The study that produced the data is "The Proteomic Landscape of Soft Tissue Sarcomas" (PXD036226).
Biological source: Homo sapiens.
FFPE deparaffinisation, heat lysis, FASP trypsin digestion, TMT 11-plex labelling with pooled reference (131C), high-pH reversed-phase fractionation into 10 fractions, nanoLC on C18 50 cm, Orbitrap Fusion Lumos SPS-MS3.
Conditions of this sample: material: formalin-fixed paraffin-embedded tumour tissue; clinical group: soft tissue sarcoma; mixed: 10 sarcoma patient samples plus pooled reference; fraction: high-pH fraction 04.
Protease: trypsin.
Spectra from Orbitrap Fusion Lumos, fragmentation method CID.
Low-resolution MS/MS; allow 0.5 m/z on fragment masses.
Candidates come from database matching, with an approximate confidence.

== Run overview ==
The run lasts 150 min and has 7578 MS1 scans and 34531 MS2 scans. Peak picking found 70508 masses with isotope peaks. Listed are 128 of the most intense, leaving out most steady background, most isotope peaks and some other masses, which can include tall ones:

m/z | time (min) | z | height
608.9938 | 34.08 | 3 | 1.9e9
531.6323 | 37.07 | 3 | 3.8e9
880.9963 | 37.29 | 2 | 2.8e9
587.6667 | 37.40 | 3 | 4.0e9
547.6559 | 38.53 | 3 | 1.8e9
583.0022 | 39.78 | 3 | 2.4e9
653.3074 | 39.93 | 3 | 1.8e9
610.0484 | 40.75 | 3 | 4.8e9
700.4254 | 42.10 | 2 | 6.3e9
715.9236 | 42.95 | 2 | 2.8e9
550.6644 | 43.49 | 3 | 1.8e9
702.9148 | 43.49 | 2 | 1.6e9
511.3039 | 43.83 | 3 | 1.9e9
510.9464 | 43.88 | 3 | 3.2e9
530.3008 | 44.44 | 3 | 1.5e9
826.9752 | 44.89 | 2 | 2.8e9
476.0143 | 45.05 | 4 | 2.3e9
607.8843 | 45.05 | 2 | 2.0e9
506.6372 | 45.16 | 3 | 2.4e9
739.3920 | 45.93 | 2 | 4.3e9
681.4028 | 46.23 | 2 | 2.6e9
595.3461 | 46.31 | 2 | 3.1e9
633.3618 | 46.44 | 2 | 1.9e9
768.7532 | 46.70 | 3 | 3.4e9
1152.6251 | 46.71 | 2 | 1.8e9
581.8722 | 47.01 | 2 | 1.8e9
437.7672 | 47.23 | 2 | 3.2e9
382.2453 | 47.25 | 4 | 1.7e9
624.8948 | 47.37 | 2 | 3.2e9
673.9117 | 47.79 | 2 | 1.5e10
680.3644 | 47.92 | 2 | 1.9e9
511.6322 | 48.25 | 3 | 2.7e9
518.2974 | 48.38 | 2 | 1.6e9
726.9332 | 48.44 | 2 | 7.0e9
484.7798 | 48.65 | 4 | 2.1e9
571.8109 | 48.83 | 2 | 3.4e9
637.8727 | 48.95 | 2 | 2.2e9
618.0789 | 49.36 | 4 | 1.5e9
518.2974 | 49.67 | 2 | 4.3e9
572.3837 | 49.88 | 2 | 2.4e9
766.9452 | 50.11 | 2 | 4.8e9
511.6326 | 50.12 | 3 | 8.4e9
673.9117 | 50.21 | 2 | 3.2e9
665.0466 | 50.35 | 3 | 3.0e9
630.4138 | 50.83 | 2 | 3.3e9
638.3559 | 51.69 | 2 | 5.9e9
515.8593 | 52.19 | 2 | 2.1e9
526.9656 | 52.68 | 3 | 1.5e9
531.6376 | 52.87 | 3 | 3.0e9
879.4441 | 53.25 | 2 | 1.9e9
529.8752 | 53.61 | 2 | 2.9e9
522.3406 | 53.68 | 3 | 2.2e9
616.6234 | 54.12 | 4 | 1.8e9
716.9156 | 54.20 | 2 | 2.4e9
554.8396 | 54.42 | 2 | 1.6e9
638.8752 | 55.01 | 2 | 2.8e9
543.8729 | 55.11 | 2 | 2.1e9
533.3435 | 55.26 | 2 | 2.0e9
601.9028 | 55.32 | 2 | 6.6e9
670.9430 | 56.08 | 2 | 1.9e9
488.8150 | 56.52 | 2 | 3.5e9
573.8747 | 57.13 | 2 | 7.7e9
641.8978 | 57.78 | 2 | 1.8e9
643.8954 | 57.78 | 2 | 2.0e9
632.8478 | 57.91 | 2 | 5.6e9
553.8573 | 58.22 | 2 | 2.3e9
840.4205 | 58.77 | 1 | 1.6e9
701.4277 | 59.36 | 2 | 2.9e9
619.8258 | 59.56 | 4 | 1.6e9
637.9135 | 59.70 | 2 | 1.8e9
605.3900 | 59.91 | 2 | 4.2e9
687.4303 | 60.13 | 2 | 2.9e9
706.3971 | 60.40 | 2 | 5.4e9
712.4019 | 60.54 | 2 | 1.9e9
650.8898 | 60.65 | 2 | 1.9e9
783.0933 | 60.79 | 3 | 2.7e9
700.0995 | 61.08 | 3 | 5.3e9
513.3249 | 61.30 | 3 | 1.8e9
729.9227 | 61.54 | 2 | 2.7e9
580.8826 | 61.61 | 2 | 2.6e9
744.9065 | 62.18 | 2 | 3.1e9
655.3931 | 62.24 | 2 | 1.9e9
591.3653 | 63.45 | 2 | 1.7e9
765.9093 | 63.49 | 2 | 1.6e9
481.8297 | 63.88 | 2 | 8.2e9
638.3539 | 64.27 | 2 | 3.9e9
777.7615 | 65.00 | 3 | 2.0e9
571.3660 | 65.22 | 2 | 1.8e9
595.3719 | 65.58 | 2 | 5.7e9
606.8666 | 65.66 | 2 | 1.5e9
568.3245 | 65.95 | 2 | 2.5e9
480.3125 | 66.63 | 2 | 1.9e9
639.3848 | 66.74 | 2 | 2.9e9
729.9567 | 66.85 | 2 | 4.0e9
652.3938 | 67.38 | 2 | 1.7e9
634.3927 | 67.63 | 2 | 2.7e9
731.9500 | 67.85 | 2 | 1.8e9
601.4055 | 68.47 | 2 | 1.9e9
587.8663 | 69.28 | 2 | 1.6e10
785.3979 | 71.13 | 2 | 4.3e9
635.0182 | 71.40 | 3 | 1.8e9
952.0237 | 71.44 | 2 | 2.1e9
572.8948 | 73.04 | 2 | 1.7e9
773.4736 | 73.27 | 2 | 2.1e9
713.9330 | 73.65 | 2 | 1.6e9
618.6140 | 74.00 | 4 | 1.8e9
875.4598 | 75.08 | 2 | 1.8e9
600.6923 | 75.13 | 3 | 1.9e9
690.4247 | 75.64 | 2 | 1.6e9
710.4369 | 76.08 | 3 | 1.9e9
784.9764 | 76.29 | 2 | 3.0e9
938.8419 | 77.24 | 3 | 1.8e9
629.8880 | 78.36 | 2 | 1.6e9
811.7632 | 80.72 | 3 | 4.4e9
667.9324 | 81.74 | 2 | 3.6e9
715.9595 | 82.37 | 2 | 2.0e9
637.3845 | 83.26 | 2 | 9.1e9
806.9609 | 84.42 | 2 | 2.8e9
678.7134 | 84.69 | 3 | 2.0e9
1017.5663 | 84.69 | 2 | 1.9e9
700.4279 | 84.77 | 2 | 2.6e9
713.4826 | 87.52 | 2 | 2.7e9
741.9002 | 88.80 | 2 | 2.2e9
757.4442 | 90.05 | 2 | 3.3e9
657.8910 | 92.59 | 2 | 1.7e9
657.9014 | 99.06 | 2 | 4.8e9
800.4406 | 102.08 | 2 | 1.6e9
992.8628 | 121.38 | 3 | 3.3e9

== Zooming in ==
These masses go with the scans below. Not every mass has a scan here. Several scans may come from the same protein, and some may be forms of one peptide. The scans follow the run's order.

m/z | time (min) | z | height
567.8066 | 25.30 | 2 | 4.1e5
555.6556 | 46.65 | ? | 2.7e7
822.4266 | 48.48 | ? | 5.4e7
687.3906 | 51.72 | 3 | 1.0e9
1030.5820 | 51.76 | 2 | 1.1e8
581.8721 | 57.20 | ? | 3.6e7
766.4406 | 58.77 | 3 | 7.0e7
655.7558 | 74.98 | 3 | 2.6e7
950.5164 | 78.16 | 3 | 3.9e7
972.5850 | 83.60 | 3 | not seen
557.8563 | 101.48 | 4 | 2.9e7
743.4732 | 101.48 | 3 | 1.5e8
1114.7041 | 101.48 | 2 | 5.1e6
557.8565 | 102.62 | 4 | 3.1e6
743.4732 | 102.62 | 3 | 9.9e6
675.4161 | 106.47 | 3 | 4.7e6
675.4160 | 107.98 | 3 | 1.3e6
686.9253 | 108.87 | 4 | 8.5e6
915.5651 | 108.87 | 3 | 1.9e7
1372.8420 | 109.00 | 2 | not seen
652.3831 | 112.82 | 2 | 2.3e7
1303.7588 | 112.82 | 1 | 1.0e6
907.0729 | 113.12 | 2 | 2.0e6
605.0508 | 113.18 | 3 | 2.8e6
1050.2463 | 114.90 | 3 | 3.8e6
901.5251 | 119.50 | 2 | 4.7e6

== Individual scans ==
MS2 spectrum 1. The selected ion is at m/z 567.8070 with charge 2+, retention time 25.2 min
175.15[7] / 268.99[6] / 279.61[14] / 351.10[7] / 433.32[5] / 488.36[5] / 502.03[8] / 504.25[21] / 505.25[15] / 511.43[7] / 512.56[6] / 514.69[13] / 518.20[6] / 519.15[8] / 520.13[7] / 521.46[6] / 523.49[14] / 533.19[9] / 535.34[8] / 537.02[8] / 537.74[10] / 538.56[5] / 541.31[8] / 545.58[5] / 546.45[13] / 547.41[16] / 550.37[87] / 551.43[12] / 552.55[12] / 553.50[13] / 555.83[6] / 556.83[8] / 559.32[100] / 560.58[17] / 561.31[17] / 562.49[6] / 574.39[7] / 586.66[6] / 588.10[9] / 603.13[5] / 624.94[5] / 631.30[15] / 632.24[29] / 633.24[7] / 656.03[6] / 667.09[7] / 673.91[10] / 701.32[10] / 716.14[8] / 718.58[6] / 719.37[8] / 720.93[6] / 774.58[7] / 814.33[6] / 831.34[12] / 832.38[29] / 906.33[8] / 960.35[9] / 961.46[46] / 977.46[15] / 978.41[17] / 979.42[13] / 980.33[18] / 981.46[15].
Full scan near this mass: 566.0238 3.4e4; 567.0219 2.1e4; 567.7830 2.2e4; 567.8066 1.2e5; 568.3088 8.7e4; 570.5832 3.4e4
Peptide matches:
- [TMT6plex]-GTNESLER | 95%
From: Vimentin (VIM, P08670) (or a close relative)
Fragment annotation: 175.15 y1+, 502.03 b3+, 504.25 y4+, 631.30 b4+, 701.32 b5-NH3+, 814.33 b6-NH3+, 831.34 b6+, 960.35 b7+

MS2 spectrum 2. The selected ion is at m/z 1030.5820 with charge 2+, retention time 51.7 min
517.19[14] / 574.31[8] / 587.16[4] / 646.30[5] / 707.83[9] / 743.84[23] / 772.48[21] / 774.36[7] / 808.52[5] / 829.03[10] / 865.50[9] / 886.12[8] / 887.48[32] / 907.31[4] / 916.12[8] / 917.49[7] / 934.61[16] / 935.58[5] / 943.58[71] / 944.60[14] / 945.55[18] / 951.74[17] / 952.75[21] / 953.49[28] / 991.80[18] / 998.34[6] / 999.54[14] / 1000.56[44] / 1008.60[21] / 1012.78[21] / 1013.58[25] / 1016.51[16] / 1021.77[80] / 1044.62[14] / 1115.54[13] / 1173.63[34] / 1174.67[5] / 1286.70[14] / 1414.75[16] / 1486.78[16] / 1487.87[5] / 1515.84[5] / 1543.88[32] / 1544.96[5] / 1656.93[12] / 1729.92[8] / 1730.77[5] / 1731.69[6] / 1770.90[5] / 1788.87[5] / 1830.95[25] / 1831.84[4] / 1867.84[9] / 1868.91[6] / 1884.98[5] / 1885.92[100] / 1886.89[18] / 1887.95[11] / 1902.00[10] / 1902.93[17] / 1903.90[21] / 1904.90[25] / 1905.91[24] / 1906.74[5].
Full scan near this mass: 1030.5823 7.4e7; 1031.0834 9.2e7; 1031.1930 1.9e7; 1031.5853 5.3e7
Peptide matches:
- [TMT6plex]-TNE[Methyl]K[TMT6plex]VELQELNDR | 90%
From: Vimentin (VIM, P08670) (or a close relative)
Fragment annotation: 517.19 y4+, 646.30 y5+, 707.83 b8++, 772.48 b9++, 774.36 y6+, 808.52 y11++, 829.03 b10++, 865.50 y12++, 886.12 b11++, 887.48 y7+, 917.49 a4+, 943.58 b12++, 945.55 b4+, 998.34 y8-H2O+, 1016.51 y8+, 1021.77 parent-H2O++, 1044.62 b5+, 1115.54 y9+, 1173.63 b6+, 1174.67 b6+ isotope, 1286.70 b7+, 1414.75 b8+, 1515.84 a9+, 1543.88 b9+, 1544.96 b9+ isotope, 1656.93 b10+, 1729.92 y12+, 1730.77 y12+ isotope, 1770.90 b11+, 1885.92 b12+, 1886.89 b12+ isotope

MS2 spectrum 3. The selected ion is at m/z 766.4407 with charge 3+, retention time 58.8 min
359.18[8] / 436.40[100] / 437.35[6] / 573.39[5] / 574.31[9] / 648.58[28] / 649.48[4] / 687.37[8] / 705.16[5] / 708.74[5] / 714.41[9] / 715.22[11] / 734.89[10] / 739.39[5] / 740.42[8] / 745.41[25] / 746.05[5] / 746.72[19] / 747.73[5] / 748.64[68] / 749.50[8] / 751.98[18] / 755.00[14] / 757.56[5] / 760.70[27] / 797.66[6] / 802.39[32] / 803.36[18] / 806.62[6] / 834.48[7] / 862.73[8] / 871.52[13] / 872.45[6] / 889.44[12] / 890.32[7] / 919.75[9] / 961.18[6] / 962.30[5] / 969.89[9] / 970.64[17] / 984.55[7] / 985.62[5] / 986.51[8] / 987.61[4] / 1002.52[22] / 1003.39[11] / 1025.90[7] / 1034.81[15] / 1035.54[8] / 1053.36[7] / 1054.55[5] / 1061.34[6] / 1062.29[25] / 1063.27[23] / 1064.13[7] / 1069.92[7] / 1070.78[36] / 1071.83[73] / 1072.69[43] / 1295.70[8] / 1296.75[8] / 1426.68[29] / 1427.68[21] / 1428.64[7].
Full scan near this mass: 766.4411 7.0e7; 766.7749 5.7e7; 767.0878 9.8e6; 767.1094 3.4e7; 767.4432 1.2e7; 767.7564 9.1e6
Peptide matches:
- [TMT6plex]-ETNLDSLPLVD[Methyl]THSK[TMT6plex]R | 55%
- [TMT6plex]-ETNLDSLPLVDTHSK[TMT6plex]R[Methyl] | 25%
Positional isomers that this scan does not fully resolve.
From: Vimentin (VIM, P08670), if the peptide is right
Fragment annotation under the best match: 359.18 b1+, 574.31 b3+, 648.58 y9++, 687.37 b4+, 705.16 y10++, 748.64 y11++, 760.70 parent-H2O+++, 802.39 b5+, 803.36 b5+ isotope, 862.73 y13++, 871.52 b6-H2O+, 889.44 b6+, 890.32 b6+ isotope, 919.75 y14++, 961.18 y15-H2O++, 969.89 y15++, 984.55 b7-H2O+, 985.62 b7-H2O+ isotope, 986.51 y6+, 987.61 y6+ isotope, 1002.52 b7+, 1003.39 b7+ isotope, 1062.29 b15++, 1295.70 y9+

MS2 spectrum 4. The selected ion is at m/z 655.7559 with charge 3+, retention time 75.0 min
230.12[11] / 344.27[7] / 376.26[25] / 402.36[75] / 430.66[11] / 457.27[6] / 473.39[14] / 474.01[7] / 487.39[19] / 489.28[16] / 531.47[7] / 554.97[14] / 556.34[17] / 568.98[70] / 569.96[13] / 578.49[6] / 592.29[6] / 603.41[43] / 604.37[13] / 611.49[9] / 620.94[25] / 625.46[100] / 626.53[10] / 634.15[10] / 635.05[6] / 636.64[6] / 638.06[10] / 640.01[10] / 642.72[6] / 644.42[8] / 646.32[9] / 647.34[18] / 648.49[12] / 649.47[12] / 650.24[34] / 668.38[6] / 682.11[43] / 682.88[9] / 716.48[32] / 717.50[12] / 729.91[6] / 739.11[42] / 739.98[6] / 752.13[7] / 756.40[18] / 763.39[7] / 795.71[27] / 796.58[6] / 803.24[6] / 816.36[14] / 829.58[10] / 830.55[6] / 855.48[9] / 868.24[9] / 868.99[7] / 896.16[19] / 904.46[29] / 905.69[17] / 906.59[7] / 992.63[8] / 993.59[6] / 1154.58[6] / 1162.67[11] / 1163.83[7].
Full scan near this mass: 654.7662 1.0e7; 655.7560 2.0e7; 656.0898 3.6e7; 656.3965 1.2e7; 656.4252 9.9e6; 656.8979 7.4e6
Peptide matches: not identified

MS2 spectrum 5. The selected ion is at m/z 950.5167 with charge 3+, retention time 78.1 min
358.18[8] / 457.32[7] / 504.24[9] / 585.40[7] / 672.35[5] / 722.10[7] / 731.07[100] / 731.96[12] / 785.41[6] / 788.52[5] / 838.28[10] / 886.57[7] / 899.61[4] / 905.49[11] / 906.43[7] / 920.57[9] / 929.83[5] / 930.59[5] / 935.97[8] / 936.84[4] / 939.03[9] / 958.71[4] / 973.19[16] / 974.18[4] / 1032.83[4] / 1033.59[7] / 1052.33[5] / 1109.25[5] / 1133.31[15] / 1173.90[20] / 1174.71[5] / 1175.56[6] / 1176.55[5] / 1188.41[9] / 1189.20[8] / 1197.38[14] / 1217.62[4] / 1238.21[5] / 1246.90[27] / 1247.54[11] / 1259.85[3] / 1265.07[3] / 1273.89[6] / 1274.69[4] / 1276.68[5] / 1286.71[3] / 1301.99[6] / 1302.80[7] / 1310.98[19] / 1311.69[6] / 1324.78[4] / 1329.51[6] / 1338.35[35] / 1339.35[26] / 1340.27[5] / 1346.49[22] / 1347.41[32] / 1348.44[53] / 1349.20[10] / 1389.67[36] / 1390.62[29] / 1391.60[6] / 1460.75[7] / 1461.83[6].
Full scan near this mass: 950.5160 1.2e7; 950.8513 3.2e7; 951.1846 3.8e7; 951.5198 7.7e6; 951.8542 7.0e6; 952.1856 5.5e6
Peptide matches: unassigned

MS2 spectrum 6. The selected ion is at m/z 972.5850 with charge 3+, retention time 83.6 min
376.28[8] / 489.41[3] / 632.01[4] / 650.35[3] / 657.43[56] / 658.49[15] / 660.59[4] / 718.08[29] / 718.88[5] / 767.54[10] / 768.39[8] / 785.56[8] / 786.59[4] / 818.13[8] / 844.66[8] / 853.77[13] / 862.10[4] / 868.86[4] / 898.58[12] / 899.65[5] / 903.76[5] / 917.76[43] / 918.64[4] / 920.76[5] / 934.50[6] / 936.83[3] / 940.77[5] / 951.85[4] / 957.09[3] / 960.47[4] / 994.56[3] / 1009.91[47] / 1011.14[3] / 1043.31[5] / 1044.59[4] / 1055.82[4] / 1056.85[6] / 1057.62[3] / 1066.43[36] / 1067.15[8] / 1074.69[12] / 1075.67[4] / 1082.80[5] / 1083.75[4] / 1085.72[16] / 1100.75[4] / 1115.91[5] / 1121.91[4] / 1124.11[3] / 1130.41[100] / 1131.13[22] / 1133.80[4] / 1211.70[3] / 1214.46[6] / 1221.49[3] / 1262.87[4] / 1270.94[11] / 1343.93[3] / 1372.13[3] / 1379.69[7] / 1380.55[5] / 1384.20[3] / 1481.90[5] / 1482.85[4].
Peptide matches:
- [TMT6plex]-YQEALAK[TMT6plex]GDVTAQIALQPALK[TMT6plex] | 99%
From: Superoxide dismutase [Mn], mitochondrial (SOD2, P04179)
Fragment annotation: 376.28 y1+, 489.41 y2+, 650.35 b3+, 657.43 y4+, 658.49 y4+ isotope, 718.08 b9++, 767.54 b10++ or y5-H2O+, 785.56 y5+, 786.59 y5+ isotope, 818.13 b11++, 853.77 b12++, 898.58 y6+, 899.65 y6+ isotope, 917.76 b13++, 1009.91 b15++, 1066.43 b16++, 1082.80 y8+, 1083.75 y8+ isotope, 1130.41 b17++, 1133.80 y18++, 1214.46 b19++, 1270.94 b20++, 1481.90 y12+, 1482.85 y12+ isotope

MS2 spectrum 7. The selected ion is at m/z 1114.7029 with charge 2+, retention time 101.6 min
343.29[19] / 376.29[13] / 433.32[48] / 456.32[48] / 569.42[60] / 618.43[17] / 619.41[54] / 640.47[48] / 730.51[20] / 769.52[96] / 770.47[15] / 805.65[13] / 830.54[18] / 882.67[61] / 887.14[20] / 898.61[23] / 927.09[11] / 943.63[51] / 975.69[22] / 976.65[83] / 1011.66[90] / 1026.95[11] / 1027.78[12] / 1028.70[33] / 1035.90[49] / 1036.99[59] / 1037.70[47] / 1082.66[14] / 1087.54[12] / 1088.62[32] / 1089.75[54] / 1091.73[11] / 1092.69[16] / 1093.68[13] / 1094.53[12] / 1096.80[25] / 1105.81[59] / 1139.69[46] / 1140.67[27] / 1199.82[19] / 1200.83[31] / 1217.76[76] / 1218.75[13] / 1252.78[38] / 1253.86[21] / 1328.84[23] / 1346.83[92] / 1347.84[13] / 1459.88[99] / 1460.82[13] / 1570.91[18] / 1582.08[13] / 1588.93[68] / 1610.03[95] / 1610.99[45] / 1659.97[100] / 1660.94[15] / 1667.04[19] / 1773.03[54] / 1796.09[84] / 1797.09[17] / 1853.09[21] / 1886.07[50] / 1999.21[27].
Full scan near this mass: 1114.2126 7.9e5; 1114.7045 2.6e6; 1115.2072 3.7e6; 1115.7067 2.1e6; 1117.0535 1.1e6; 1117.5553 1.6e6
Peptide matches:
- [TMT6plex]-ILLAELEQLK[TMT6plex]GQ[Deamidated]GK[TMT6plex] | 85%
- [TMT6plex]-ILLAELEQ[Deamidated]LK[TMT6plex]GQGK[TMT6plex] | 15%
Positional isomers that this scan does not fully resolve.
From: Vimentin (VIM, P08670)
Fragment annotation under the best match: 343.29 b1+, 376.29 y1+, 433.32 y2+, 456.32 b2+, 569.42 b3+, 619.41 y4+, 640.47 b4+, 730.51 y9++, 769.52 b5+, 770.47 b5+ isotope, 805.65 b10++, 830.54 y11++, 882.67 b6+, 887.14 y12++, 898.61 b12++, 927.09 b13++, 943.63 y13++, 976.65 y5+, 1011.66 b7+, 1089.75 y6+, 1105.81 parent-H2O++, 1139.69 b8+, 1140.67 b8+ isotope, 1217.76 y7+, 1218.75 y7+ isotope, 1252.78 b9+, 1253.86 b9+ isotope, 1328.84 y8-H2O+, 1346.83 y8+, 1347.84 y8+ isotope, 1459.88 y9+, 1460.82 y9+ isotope, 1570.91 y10-H2O+, 1582.08 a10+, 1588.93 y10+, 1610.03 b10+, 1610.99 b10+ isotope, 1659.97 y11+, 1660.94 y11+ isotope, 1667.04 b11+, 1773.03 y12+, 1796.09 b12+, 1797.09 b12+ isotope, 1853.09 b13+, 1886.07 y13+

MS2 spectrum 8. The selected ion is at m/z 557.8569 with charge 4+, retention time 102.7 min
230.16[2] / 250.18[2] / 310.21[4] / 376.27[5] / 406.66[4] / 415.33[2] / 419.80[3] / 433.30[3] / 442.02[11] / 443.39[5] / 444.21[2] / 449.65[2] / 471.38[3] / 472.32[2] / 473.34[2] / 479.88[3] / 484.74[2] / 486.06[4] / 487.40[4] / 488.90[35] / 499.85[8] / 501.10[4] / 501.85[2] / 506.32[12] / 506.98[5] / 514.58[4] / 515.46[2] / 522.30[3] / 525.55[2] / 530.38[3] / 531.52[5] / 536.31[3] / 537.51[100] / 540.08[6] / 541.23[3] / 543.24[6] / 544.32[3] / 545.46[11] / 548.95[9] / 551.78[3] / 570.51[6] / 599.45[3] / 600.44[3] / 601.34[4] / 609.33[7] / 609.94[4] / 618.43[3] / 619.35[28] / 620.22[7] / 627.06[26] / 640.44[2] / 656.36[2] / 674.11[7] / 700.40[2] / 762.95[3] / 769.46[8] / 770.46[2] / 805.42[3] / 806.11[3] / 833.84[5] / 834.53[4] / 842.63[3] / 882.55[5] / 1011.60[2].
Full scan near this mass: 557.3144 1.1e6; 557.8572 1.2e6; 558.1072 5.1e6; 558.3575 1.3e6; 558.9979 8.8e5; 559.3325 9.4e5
Same neutral mass as scan 7, in a different charge state. The peaks in common include scan 7's b4+, b5+, b6+, b7+, y1+, y2+ and y4+.
Peptide matches:
- [TMT6plex]-ILLAELEQLK[TMT6plex]GQ[Deamidated]GK[TMT6plex] | 85%
From: Vimentin (VIM, P08670)
Fragment annotation: 376.27 y1+, 433.30 y2+, 442.02 b6++, 488.90 y5++, 506.32 b7++, 545.46 y6++, 609.33 y7++, 619.35 y4+, 620.22 y4+ isotope, 627.06 b9++, 640.44 b4+, 674.11 y8++, 769.46 b5+, 770.46 b5+ isotope, 882.55 b6+, 1011.60 b7+

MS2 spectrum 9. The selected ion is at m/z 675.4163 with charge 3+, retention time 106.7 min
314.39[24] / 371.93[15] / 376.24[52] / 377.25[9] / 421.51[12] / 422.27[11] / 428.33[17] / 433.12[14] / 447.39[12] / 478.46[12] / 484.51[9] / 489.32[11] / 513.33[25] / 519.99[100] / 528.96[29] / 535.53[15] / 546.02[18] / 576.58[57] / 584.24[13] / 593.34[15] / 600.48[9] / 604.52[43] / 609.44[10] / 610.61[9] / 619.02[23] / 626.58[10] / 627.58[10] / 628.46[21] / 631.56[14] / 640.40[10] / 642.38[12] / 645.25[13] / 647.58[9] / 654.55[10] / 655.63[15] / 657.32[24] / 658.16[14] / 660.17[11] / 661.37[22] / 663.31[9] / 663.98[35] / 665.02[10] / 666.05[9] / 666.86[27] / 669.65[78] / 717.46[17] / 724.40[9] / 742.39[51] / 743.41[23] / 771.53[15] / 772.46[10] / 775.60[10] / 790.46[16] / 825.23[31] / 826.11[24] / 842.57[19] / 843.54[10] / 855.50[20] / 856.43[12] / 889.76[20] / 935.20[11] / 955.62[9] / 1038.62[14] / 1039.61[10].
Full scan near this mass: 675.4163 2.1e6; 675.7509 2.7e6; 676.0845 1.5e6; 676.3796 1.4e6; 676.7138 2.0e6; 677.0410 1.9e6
Peptide matches:
- [TMT6plex]-ISIVEALTLLNN[Deamidated]HK[TMT6plex] | 55%
- [TMT6plex]-ISIVEALTLLN[Deamidated]NHK[TMT6plex] | 40%
Positional isomers that this scan does not fully resolve.
From: NADH dehydrogenase [ubiquinone] 1 alpha subcomplex assembly factor 4 (NDUFAF4, Q9P032)
Fragment annotation under the best match: 376.24 y1+, 377.25 y1+ isotope, 478.46 b7++, 513.33 y2+, 519.99 b8-H2O++, 528.96 b8++, 535.53 y7++, 576.58 b9-H2O++, 628.46 y3+, 642.38 b4+ or b10++, 669.65 parent-H2O+++, 724.40 y4-H2O+, 742.39 y4+, 743.41 y4+ isotope, 771.53 b5+, 825.23 b13++, 842.57 b6+, 843.54 b6+ isotope, 855.50 y5+, 856.43 y5+ isotope, 955.62 b7+, 1038.62 b8-H2O+, 1039.61 b8-H2O+ isotope

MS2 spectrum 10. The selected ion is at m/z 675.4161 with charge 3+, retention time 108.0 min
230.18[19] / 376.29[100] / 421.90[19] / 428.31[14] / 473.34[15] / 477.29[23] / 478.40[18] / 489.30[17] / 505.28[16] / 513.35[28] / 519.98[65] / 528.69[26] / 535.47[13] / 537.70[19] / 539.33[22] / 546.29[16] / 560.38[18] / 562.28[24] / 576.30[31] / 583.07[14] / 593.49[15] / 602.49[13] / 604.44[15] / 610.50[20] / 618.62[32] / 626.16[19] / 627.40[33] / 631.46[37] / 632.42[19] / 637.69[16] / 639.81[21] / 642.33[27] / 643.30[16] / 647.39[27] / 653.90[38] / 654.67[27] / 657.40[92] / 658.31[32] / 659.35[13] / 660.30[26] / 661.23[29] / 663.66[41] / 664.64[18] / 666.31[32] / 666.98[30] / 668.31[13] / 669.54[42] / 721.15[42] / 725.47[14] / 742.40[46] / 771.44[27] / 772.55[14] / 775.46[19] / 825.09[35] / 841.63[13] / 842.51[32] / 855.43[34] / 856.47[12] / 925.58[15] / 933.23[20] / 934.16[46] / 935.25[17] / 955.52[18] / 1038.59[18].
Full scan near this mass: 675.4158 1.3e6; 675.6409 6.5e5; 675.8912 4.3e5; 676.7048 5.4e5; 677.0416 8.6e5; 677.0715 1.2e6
Peptide matches:
- [TMT6plex]-ISIVEALTLLN[Deamidated]NHK[TMT6plex] | 70%
- [TMT6plex]-ISIVEALTLLNN[Deamidated]HK[TMT6plex] | 25%
Positional isomers that this scan does not fully resolve.
From: NADH dehydrogenase [ubiquinone] 1 alpha subcomplex assembly factor 4 (NDUFAF4, Q9P032)
Fragment annotation under the best match: 376.29 y1+, 428.31 y5++, 513.35 y2+, 519.98 b8-H2O++, 535.47 y7++, 627.40 y3+, 642.33 b4+ or b10++, 669.54 parent-H2O+++, 742.40 y4+, 771.44 b5+, 772.55 b5+ isotope, 825.09 b13++, 841.63 y13++, 842.51 b6+, 855.43 y5+, 856.47 y5+ isotope, 955.52 b7+, 1038.59 b8-H2O+

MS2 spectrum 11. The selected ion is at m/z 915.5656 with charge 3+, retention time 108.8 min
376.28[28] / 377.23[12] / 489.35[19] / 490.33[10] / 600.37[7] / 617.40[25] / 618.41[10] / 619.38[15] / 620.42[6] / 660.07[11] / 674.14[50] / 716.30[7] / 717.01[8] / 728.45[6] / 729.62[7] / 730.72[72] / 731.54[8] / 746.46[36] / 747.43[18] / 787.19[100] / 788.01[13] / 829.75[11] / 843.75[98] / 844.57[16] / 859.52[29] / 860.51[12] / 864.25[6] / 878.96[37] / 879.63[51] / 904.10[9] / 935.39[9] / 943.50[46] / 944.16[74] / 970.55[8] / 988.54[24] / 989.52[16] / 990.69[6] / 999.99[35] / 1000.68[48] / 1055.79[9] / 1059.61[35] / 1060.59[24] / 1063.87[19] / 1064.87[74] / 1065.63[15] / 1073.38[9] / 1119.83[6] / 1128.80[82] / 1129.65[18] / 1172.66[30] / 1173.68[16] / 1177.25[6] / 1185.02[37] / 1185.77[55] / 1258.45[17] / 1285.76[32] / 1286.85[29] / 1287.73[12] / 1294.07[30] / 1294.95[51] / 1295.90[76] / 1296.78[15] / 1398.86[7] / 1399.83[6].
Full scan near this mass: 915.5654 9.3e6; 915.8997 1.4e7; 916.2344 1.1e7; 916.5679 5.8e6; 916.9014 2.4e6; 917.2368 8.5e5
Peptide matches:
- [TMT6plex]-FLEQQNK[TMT6plex]ILLAELEQLK[TMT6plex] | 99%
From: Vimentin (VIM, P08670)
Fragment annotation: 376.28 y1+, 489.35 y2+, 600.37 y3-NH3+, 617.40 y3+, 618.41 y3+ isotope, 619.38 b3+, 620.42 b3+ isotope, 674.14 b7++, 728.45 y4-H2O+, 730.72 b8++, 746.46 y4+, 787.19 b9++, 843.75 b10++, 859.52 y5+, 860.51 y5+ isotope, 878.96 b11++ or y11++, 943.50 b12++, 970.55 y6-H2O+, 988.54 y6+, 999.99 b13++ or y13++, 1055.79 b14-H2O++, 1059.61 y7+, 1060.59 y7+ isotope, 1063.87 y14++, 1064.87 b14++, 1128.80 b15++, 1172.66 y8+, 1173.68 y8+ isotope, 1185.02 y16++ or b16++, 1285.76 y9+, 1286.85 y9+ isotope, 1398.86 y10+, 1399.83 y10+ isotope

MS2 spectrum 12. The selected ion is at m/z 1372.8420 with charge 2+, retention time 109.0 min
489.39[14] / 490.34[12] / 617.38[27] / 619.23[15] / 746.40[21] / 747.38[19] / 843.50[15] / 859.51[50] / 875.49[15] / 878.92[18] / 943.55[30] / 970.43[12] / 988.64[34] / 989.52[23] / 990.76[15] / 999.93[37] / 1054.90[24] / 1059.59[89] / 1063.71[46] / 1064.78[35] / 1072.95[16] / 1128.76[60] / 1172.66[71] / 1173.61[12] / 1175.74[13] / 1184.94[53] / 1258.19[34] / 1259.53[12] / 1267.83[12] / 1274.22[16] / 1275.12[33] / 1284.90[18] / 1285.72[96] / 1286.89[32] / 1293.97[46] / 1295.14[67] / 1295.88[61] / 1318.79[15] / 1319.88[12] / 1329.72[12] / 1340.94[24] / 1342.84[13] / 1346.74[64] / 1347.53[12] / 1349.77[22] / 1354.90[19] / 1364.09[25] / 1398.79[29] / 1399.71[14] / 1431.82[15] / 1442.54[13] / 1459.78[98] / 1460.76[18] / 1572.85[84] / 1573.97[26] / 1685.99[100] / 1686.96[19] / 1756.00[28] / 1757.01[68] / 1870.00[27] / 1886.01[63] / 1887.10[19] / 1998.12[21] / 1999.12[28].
Same neutral mass as scan 11, in a different charge state and at about the same time. Recurring here: scan 11's y4+, y5+, y6+, y7+, y8+, y9+, y10+ and y14++.
Peptide matches:
- [TMT6plex]-FLEQQNK[TMT6plex]ILLAELEQLK[TMT6plex] | 99%
From: Vimentin (VIM, P08670)
Fragment annotation: 489.39 y2+, 617.38 y3+, 619.23 b3+, 746.40 y4+, 747.38 b4+, 843.50 b10++, 859.51 y5+, 875.49 b5+, 878.92 b11++ or y11++, 943.55 b12++, 970.43 y6-H2O+, 988.64 y6+, 999.93 y13++ or b13++, 1059.59 y7+, 1063.71 y14++, 1172.66 y8+, 1173.61 y8+ isotope, 1175.74 y16-H2O++, 1184.94 y16++, 1285.72 y9+, 1286.89 y9+ isotope, 1318.79 a7+, 1329.72 b7-NH3+, 1346.74 b7+, 1364.09 parent-H2O++, 1398.79 y10+, 1399.71 y10+ isotope, 1431.82 a8+, 1459.78 b8+, 1460.76 b8+ isotope, 1572.85 b9+, 1573.97 b9+ isotope, 1685.99 b10+, 1686.96 b10+ isotope, 1756.00 y11+, 1757.01 b11+, 1870.00 y12+, 1886.01 b12+, 1887.10 b12+ isotope, 1998.12 y13+, 1999.12 b13+

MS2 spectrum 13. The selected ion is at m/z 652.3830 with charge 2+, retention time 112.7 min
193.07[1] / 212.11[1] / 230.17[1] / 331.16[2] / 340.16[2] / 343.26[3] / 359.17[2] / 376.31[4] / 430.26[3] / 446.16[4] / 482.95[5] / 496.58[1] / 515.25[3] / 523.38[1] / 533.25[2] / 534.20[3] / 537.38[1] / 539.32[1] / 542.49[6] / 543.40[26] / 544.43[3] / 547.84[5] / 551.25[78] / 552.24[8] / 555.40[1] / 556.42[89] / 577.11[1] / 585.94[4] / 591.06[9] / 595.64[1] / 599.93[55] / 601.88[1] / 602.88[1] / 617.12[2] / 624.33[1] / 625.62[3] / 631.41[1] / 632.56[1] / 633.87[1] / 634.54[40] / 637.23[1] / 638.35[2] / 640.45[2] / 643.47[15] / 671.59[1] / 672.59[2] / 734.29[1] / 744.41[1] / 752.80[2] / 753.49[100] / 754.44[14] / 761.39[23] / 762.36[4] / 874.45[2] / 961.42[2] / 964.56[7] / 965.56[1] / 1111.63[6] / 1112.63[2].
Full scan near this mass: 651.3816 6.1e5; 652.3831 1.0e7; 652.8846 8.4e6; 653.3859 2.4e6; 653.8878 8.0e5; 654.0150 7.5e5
Peptide matches:
- [TMT6plex]-ISLPLPNFSS | 99%
From: Vimentin (VIM, P08670)
Fragment annotation: 193.07 y2+, 340.16 y3+, 343.26 b1+, 430.26 b2+, 515.25 a3+, 533.25 y5-H2O+, 534.20 y5-NH3+, 543.40 b3+, 544.43 b3+ isotope, 551.25 y5+, 552.24 y5+ isotope, 640.45 b4+, 643.47 parent-H2O++, 753.49 b5+, 754.44 b5+ isotope, 761.39 y7+, 762.36 y7+ isotope, 874.45 y8+, 961.42 y9+, 964.56 b7+, 965.56 b7+ isotope, 1111.63 b8+, 1112.63 b8+ isotope

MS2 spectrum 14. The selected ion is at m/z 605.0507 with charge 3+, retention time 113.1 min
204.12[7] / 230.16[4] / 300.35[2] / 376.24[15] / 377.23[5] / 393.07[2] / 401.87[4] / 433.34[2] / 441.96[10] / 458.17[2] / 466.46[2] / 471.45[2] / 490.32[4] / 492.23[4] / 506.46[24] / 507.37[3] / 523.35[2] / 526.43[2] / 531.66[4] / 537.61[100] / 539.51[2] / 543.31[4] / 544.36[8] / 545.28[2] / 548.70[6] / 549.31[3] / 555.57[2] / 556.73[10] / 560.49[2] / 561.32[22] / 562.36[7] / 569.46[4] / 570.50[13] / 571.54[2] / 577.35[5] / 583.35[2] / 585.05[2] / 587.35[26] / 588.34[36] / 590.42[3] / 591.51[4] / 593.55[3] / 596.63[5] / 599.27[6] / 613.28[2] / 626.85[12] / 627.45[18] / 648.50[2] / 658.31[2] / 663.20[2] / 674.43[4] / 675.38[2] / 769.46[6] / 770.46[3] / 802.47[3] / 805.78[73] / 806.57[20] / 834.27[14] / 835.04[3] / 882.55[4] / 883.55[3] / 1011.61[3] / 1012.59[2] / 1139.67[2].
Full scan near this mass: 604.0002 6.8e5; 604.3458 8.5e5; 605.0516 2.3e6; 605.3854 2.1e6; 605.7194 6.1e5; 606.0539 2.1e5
Against scan 7, the neutral mass is about 415.26 Da lighter. The peaks in common include scan 7's b3+, b5+, b6+, b7+, b8+ and b10++. Shifted by that mass: scan 7's y4+ to 204.12 (y2+ here), y5+ to 561.32 (y3+ here), y6+ to 674.43 (y4+ here), y7+ to 802.47 (y5+ here).
Peptide matches:
- [TMT6plex]-ILLAELEQLK[TMT6plex]GQ | 99%
From: Vimentin (VIM, P08670)
Fragment annotation: 204.12 y2+, 401.87 y5++, 441.96 b6++, 466.46 y6++, 506.46 b7++, 543.31 y3-H2O+, 544.36 y3-NH3+, 545.28 y3-NH3+ isotope, 561.32 y3+, 562.36 y3+ isotope, 569.46 b3+, 570.50 b8++, 587.35 y8++, 626.85 b9++, 674.43 y4+, 675.38 y4+ isotope, 769.46 b5+, 770.46 b5+ isotope, 802.47 y5+, 805.78 b10++, 834.27 b11++, 882.55 b6+, 1011.61 b7+, 1012.59 b7+ isotope, 1139.67 b8+

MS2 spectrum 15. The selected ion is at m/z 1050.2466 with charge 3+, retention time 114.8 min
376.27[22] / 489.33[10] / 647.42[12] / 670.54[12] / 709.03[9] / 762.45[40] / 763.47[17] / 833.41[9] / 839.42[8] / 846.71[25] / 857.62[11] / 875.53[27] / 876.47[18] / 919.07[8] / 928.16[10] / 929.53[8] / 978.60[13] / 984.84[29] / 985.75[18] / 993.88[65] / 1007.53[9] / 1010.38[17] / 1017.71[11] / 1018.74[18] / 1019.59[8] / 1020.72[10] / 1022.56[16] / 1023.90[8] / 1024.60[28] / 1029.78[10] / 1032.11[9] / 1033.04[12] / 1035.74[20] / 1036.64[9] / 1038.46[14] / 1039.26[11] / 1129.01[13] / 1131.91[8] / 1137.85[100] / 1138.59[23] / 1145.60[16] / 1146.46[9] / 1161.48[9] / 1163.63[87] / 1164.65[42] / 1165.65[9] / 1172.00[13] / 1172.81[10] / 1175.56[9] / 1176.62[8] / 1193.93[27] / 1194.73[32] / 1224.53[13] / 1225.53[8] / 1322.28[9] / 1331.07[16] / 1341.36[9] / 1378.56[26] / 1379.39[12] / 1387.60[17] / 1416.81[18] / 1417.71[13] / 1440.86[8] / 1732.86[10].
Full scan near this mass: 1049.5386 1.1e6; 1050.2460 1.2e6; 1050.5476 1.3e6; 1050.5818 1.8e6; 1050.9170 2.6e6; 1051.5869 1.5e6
Peptide matches:
- [TMT6plex]-VLEVYTTQPGVQFYTGNFLDGTLK[TMT6plex] | 99%
From: Galactose mutarotase (GALM, Q96C23)
Fragment annotation: 376.27 y1+, 489.33 y2+, 647.42 y4+, 670.54 b4+, 709.03 b11++, 762.45 y5+, 763.47 y5+ isotope, 833.41 b5+, 846.71 b13++, 875.53 y6+, 876.47 y6+ isotope, 919.07 b14-H2O++, 928.16 b14++, 978.60 b15++, 993.88 y16++, 1022.56 y7+, 1137.85 b18++, 1145.60 b8-H2O+, 1146.46 b8-H2O+ isotope, 1163.63 b8+, 1164.65 b8+ isotope, 1175.56 y9-H2O+, 1416.81 b11+, 1417.71 b11+ isotope, 1440.86 y11-NH3+, 1732.86 y13+

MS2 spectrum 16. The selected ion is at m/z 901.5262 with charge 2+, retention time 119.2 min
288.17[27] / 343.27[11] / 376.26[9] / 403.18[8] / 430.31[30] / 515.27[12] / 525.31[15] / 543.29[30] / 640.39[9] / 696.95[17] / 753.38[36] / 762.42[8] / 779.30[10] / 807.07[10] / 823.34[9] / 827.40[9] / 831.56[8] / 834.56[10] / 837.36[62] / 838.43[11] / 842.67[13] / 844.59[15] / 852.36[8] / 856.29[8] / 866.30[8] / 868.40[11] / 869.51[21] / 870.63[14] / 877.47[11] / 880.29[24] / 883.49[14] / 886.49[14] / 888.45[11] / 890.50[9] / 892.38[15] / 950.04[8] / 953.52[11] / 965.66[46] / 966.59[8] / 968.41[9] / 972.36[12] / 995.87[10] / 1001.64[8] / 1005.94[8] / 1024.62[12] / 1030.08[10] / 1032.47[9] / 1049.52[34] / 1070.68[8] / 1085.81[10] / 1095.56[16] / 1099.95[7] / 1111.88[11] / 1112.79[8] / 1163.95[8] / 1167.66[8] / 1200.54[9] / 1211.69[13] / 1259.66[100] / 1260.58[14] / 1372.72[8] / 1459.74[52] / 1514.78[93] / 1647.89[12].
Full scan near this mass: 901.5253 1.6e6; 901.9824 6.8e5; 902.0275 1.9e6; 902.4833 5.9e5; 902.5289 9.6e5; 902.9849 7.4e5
Relative to scan 13, the neutral mass is about 498.29 Da heavier. Shared peaks include that scan's b1+, b2+, b3+, b4+ and b5+. Shifted by that mass: scan 13's y5+ to 1049.52 (y9+ here), y7+ to 1259.66 (y11+ here), y8+ to 1372.72 (y12+ here), y9+ to 1459.74 (y13+ here).
Peptide matches:
- [TMT6plex]-ISLPLPN[Deamidated]FSSLN[Deamidated]LR | 99%
From: Vimentin (VIM, P08670)
Fragment annotation: 288.17 y2+, 343.27 b1+, 403.18 y3+, 430.31 b2+, 515.27 a3+, 525.31 b3-H2O+, 543.29 b3+, 640.39 b4+, 753.38 b5+, 837.36 y7+, 838.43 y7+ isotope, 892.38 parent-H2O++, 965.66 b7+, 966.59 b7+ isotope, 1032.47 y9-NH3+, 1049.52 y9+, 1095.56 b8-NH3+, 1259.66 y11+, 1260.58 y11+ isotope, 1372.72 y12+, 1459.74 y13+, 1514.78 b12+

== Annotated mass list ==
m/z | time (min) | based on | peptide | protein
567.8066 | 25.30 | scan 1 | [TMT6plex]-GTNESLER | VIM (or a close relative)
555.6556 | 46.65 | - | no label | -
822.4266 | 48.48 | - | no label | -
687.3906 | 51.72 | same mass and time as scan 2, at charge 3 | [TMT6plex]-TNE[Methyl]K[TMT6plex]VELQELNDR | VIM (or a close relative)
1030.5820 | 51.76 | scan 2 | [TMT6plex]-TNE[Methyl]K[TMT6plex]VELQELNDR | VIM (or a close relative)
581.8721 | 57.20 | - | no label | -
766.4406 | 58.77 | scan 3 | [TMT6plex]-ETNLDSLPLVD[Methyl]THSK[TMT6plex]R (uncertain) | VIM, if the peptide is right
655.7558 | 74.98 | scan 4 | no label | -
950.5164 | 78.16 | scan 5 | no label | -
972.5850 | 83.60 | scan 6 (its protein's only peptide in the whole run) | [TMT6plex]-YQEALAK[TMT6plex]GDVTAQIALQPALK[TMT6plex] | SOD2 (rests on one peptide)
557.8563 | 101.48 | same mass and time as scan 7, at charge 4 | [TMT6plex]-ILLAELEQLK[TMT6plex]GQ[Deamidated]GK[TMT6plex] (site uncertain) | VIM
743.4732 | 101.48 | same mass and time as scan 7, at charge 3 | [TMT6plex]-ILLAELEQLK[TMT6plex]GQ[Deamidated]GK[TMT6plex] (site uncertain) | VIM
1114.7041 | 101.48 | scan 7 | [TMT6plex]-ILLAELEQLK[TMT6plex]GQ[Deamidated]GK[TMT6plex] (site uncertain) | VIM
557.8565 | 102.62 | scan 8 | [TMT6plex]-ILLAELEQLK[TMT6plex]GQ[Deamidated]GK[TMT6plex] | VIM
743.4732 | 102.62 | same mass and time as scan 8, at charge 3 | [TMT6plex]-ILLAELEQLK[TMT6plex]GQ[Deamidated]GK[TMT6plex] | VIM
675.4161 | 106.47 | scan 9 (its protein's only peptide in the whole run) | [TMT6plex]-ISIVEALTLLNN[Deamidated]HK[TMT6plex] (site uncertain) | NDUFAF4 (rests on one peptide)
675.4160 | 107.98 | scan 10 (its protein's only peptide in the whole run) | [TMT6plex]-ISIVEALTLLN[Deamidated]NHK[TMT6plex] (site uncertain) | NDUFAF4 (rests on one peptide)
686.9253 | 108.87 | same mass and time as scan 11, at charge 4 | [TMT6plex]-FLEQQNK[TMT6plex]ILLAELEQLK[TMT6plex] | VIM
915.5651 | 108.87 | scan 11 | [TMT6plex]-FLEQQNK[TMT6plex]ILLAELEQLK[TMT6plex] | VIM
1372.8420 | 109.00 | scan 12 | [TMT6plex]-FLEQQNK[TMT6plex]ILLAELEQLK[TMT6plex] | VIM
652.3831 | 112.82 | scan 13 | [TMT6plex]-ISLPLPNFSS | VIM
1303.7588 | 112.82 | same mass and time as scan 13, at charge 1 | [TMT6plex]-ISLPLPNFSS | VIM
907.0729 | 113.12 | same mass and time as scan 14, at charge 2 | [TMT6plex]-ILLAELEQLK[TMT6plex]GQ | VIM
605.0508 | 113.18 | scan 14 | [TMT6plex]-ILLAELEQLK[TMT6plex]GQ | VIM
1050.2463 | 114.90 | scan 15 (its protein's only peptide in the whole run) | [TMT6plex]-VLEVYTTQPGVQFYTGNFLDGTLK[TMT6plex] | GALM (rests on one peptide)
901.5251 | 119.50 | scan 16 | [TMT6plex]-ISLPLPN[Deamidated]FSSLN[Deamidated]LR | VIM

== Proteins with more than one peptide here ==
- Scans 1, 2, 7, 8, 11, 12, 13, 14 and 16: 7 peptides of Vimentin (VIM, P08670). These scans cover residues 101-113, 123-143, 335-342 and 411-424 of its 466 residues. 2 of the peptides could also come from a close relative. Scan 3 may belong here too.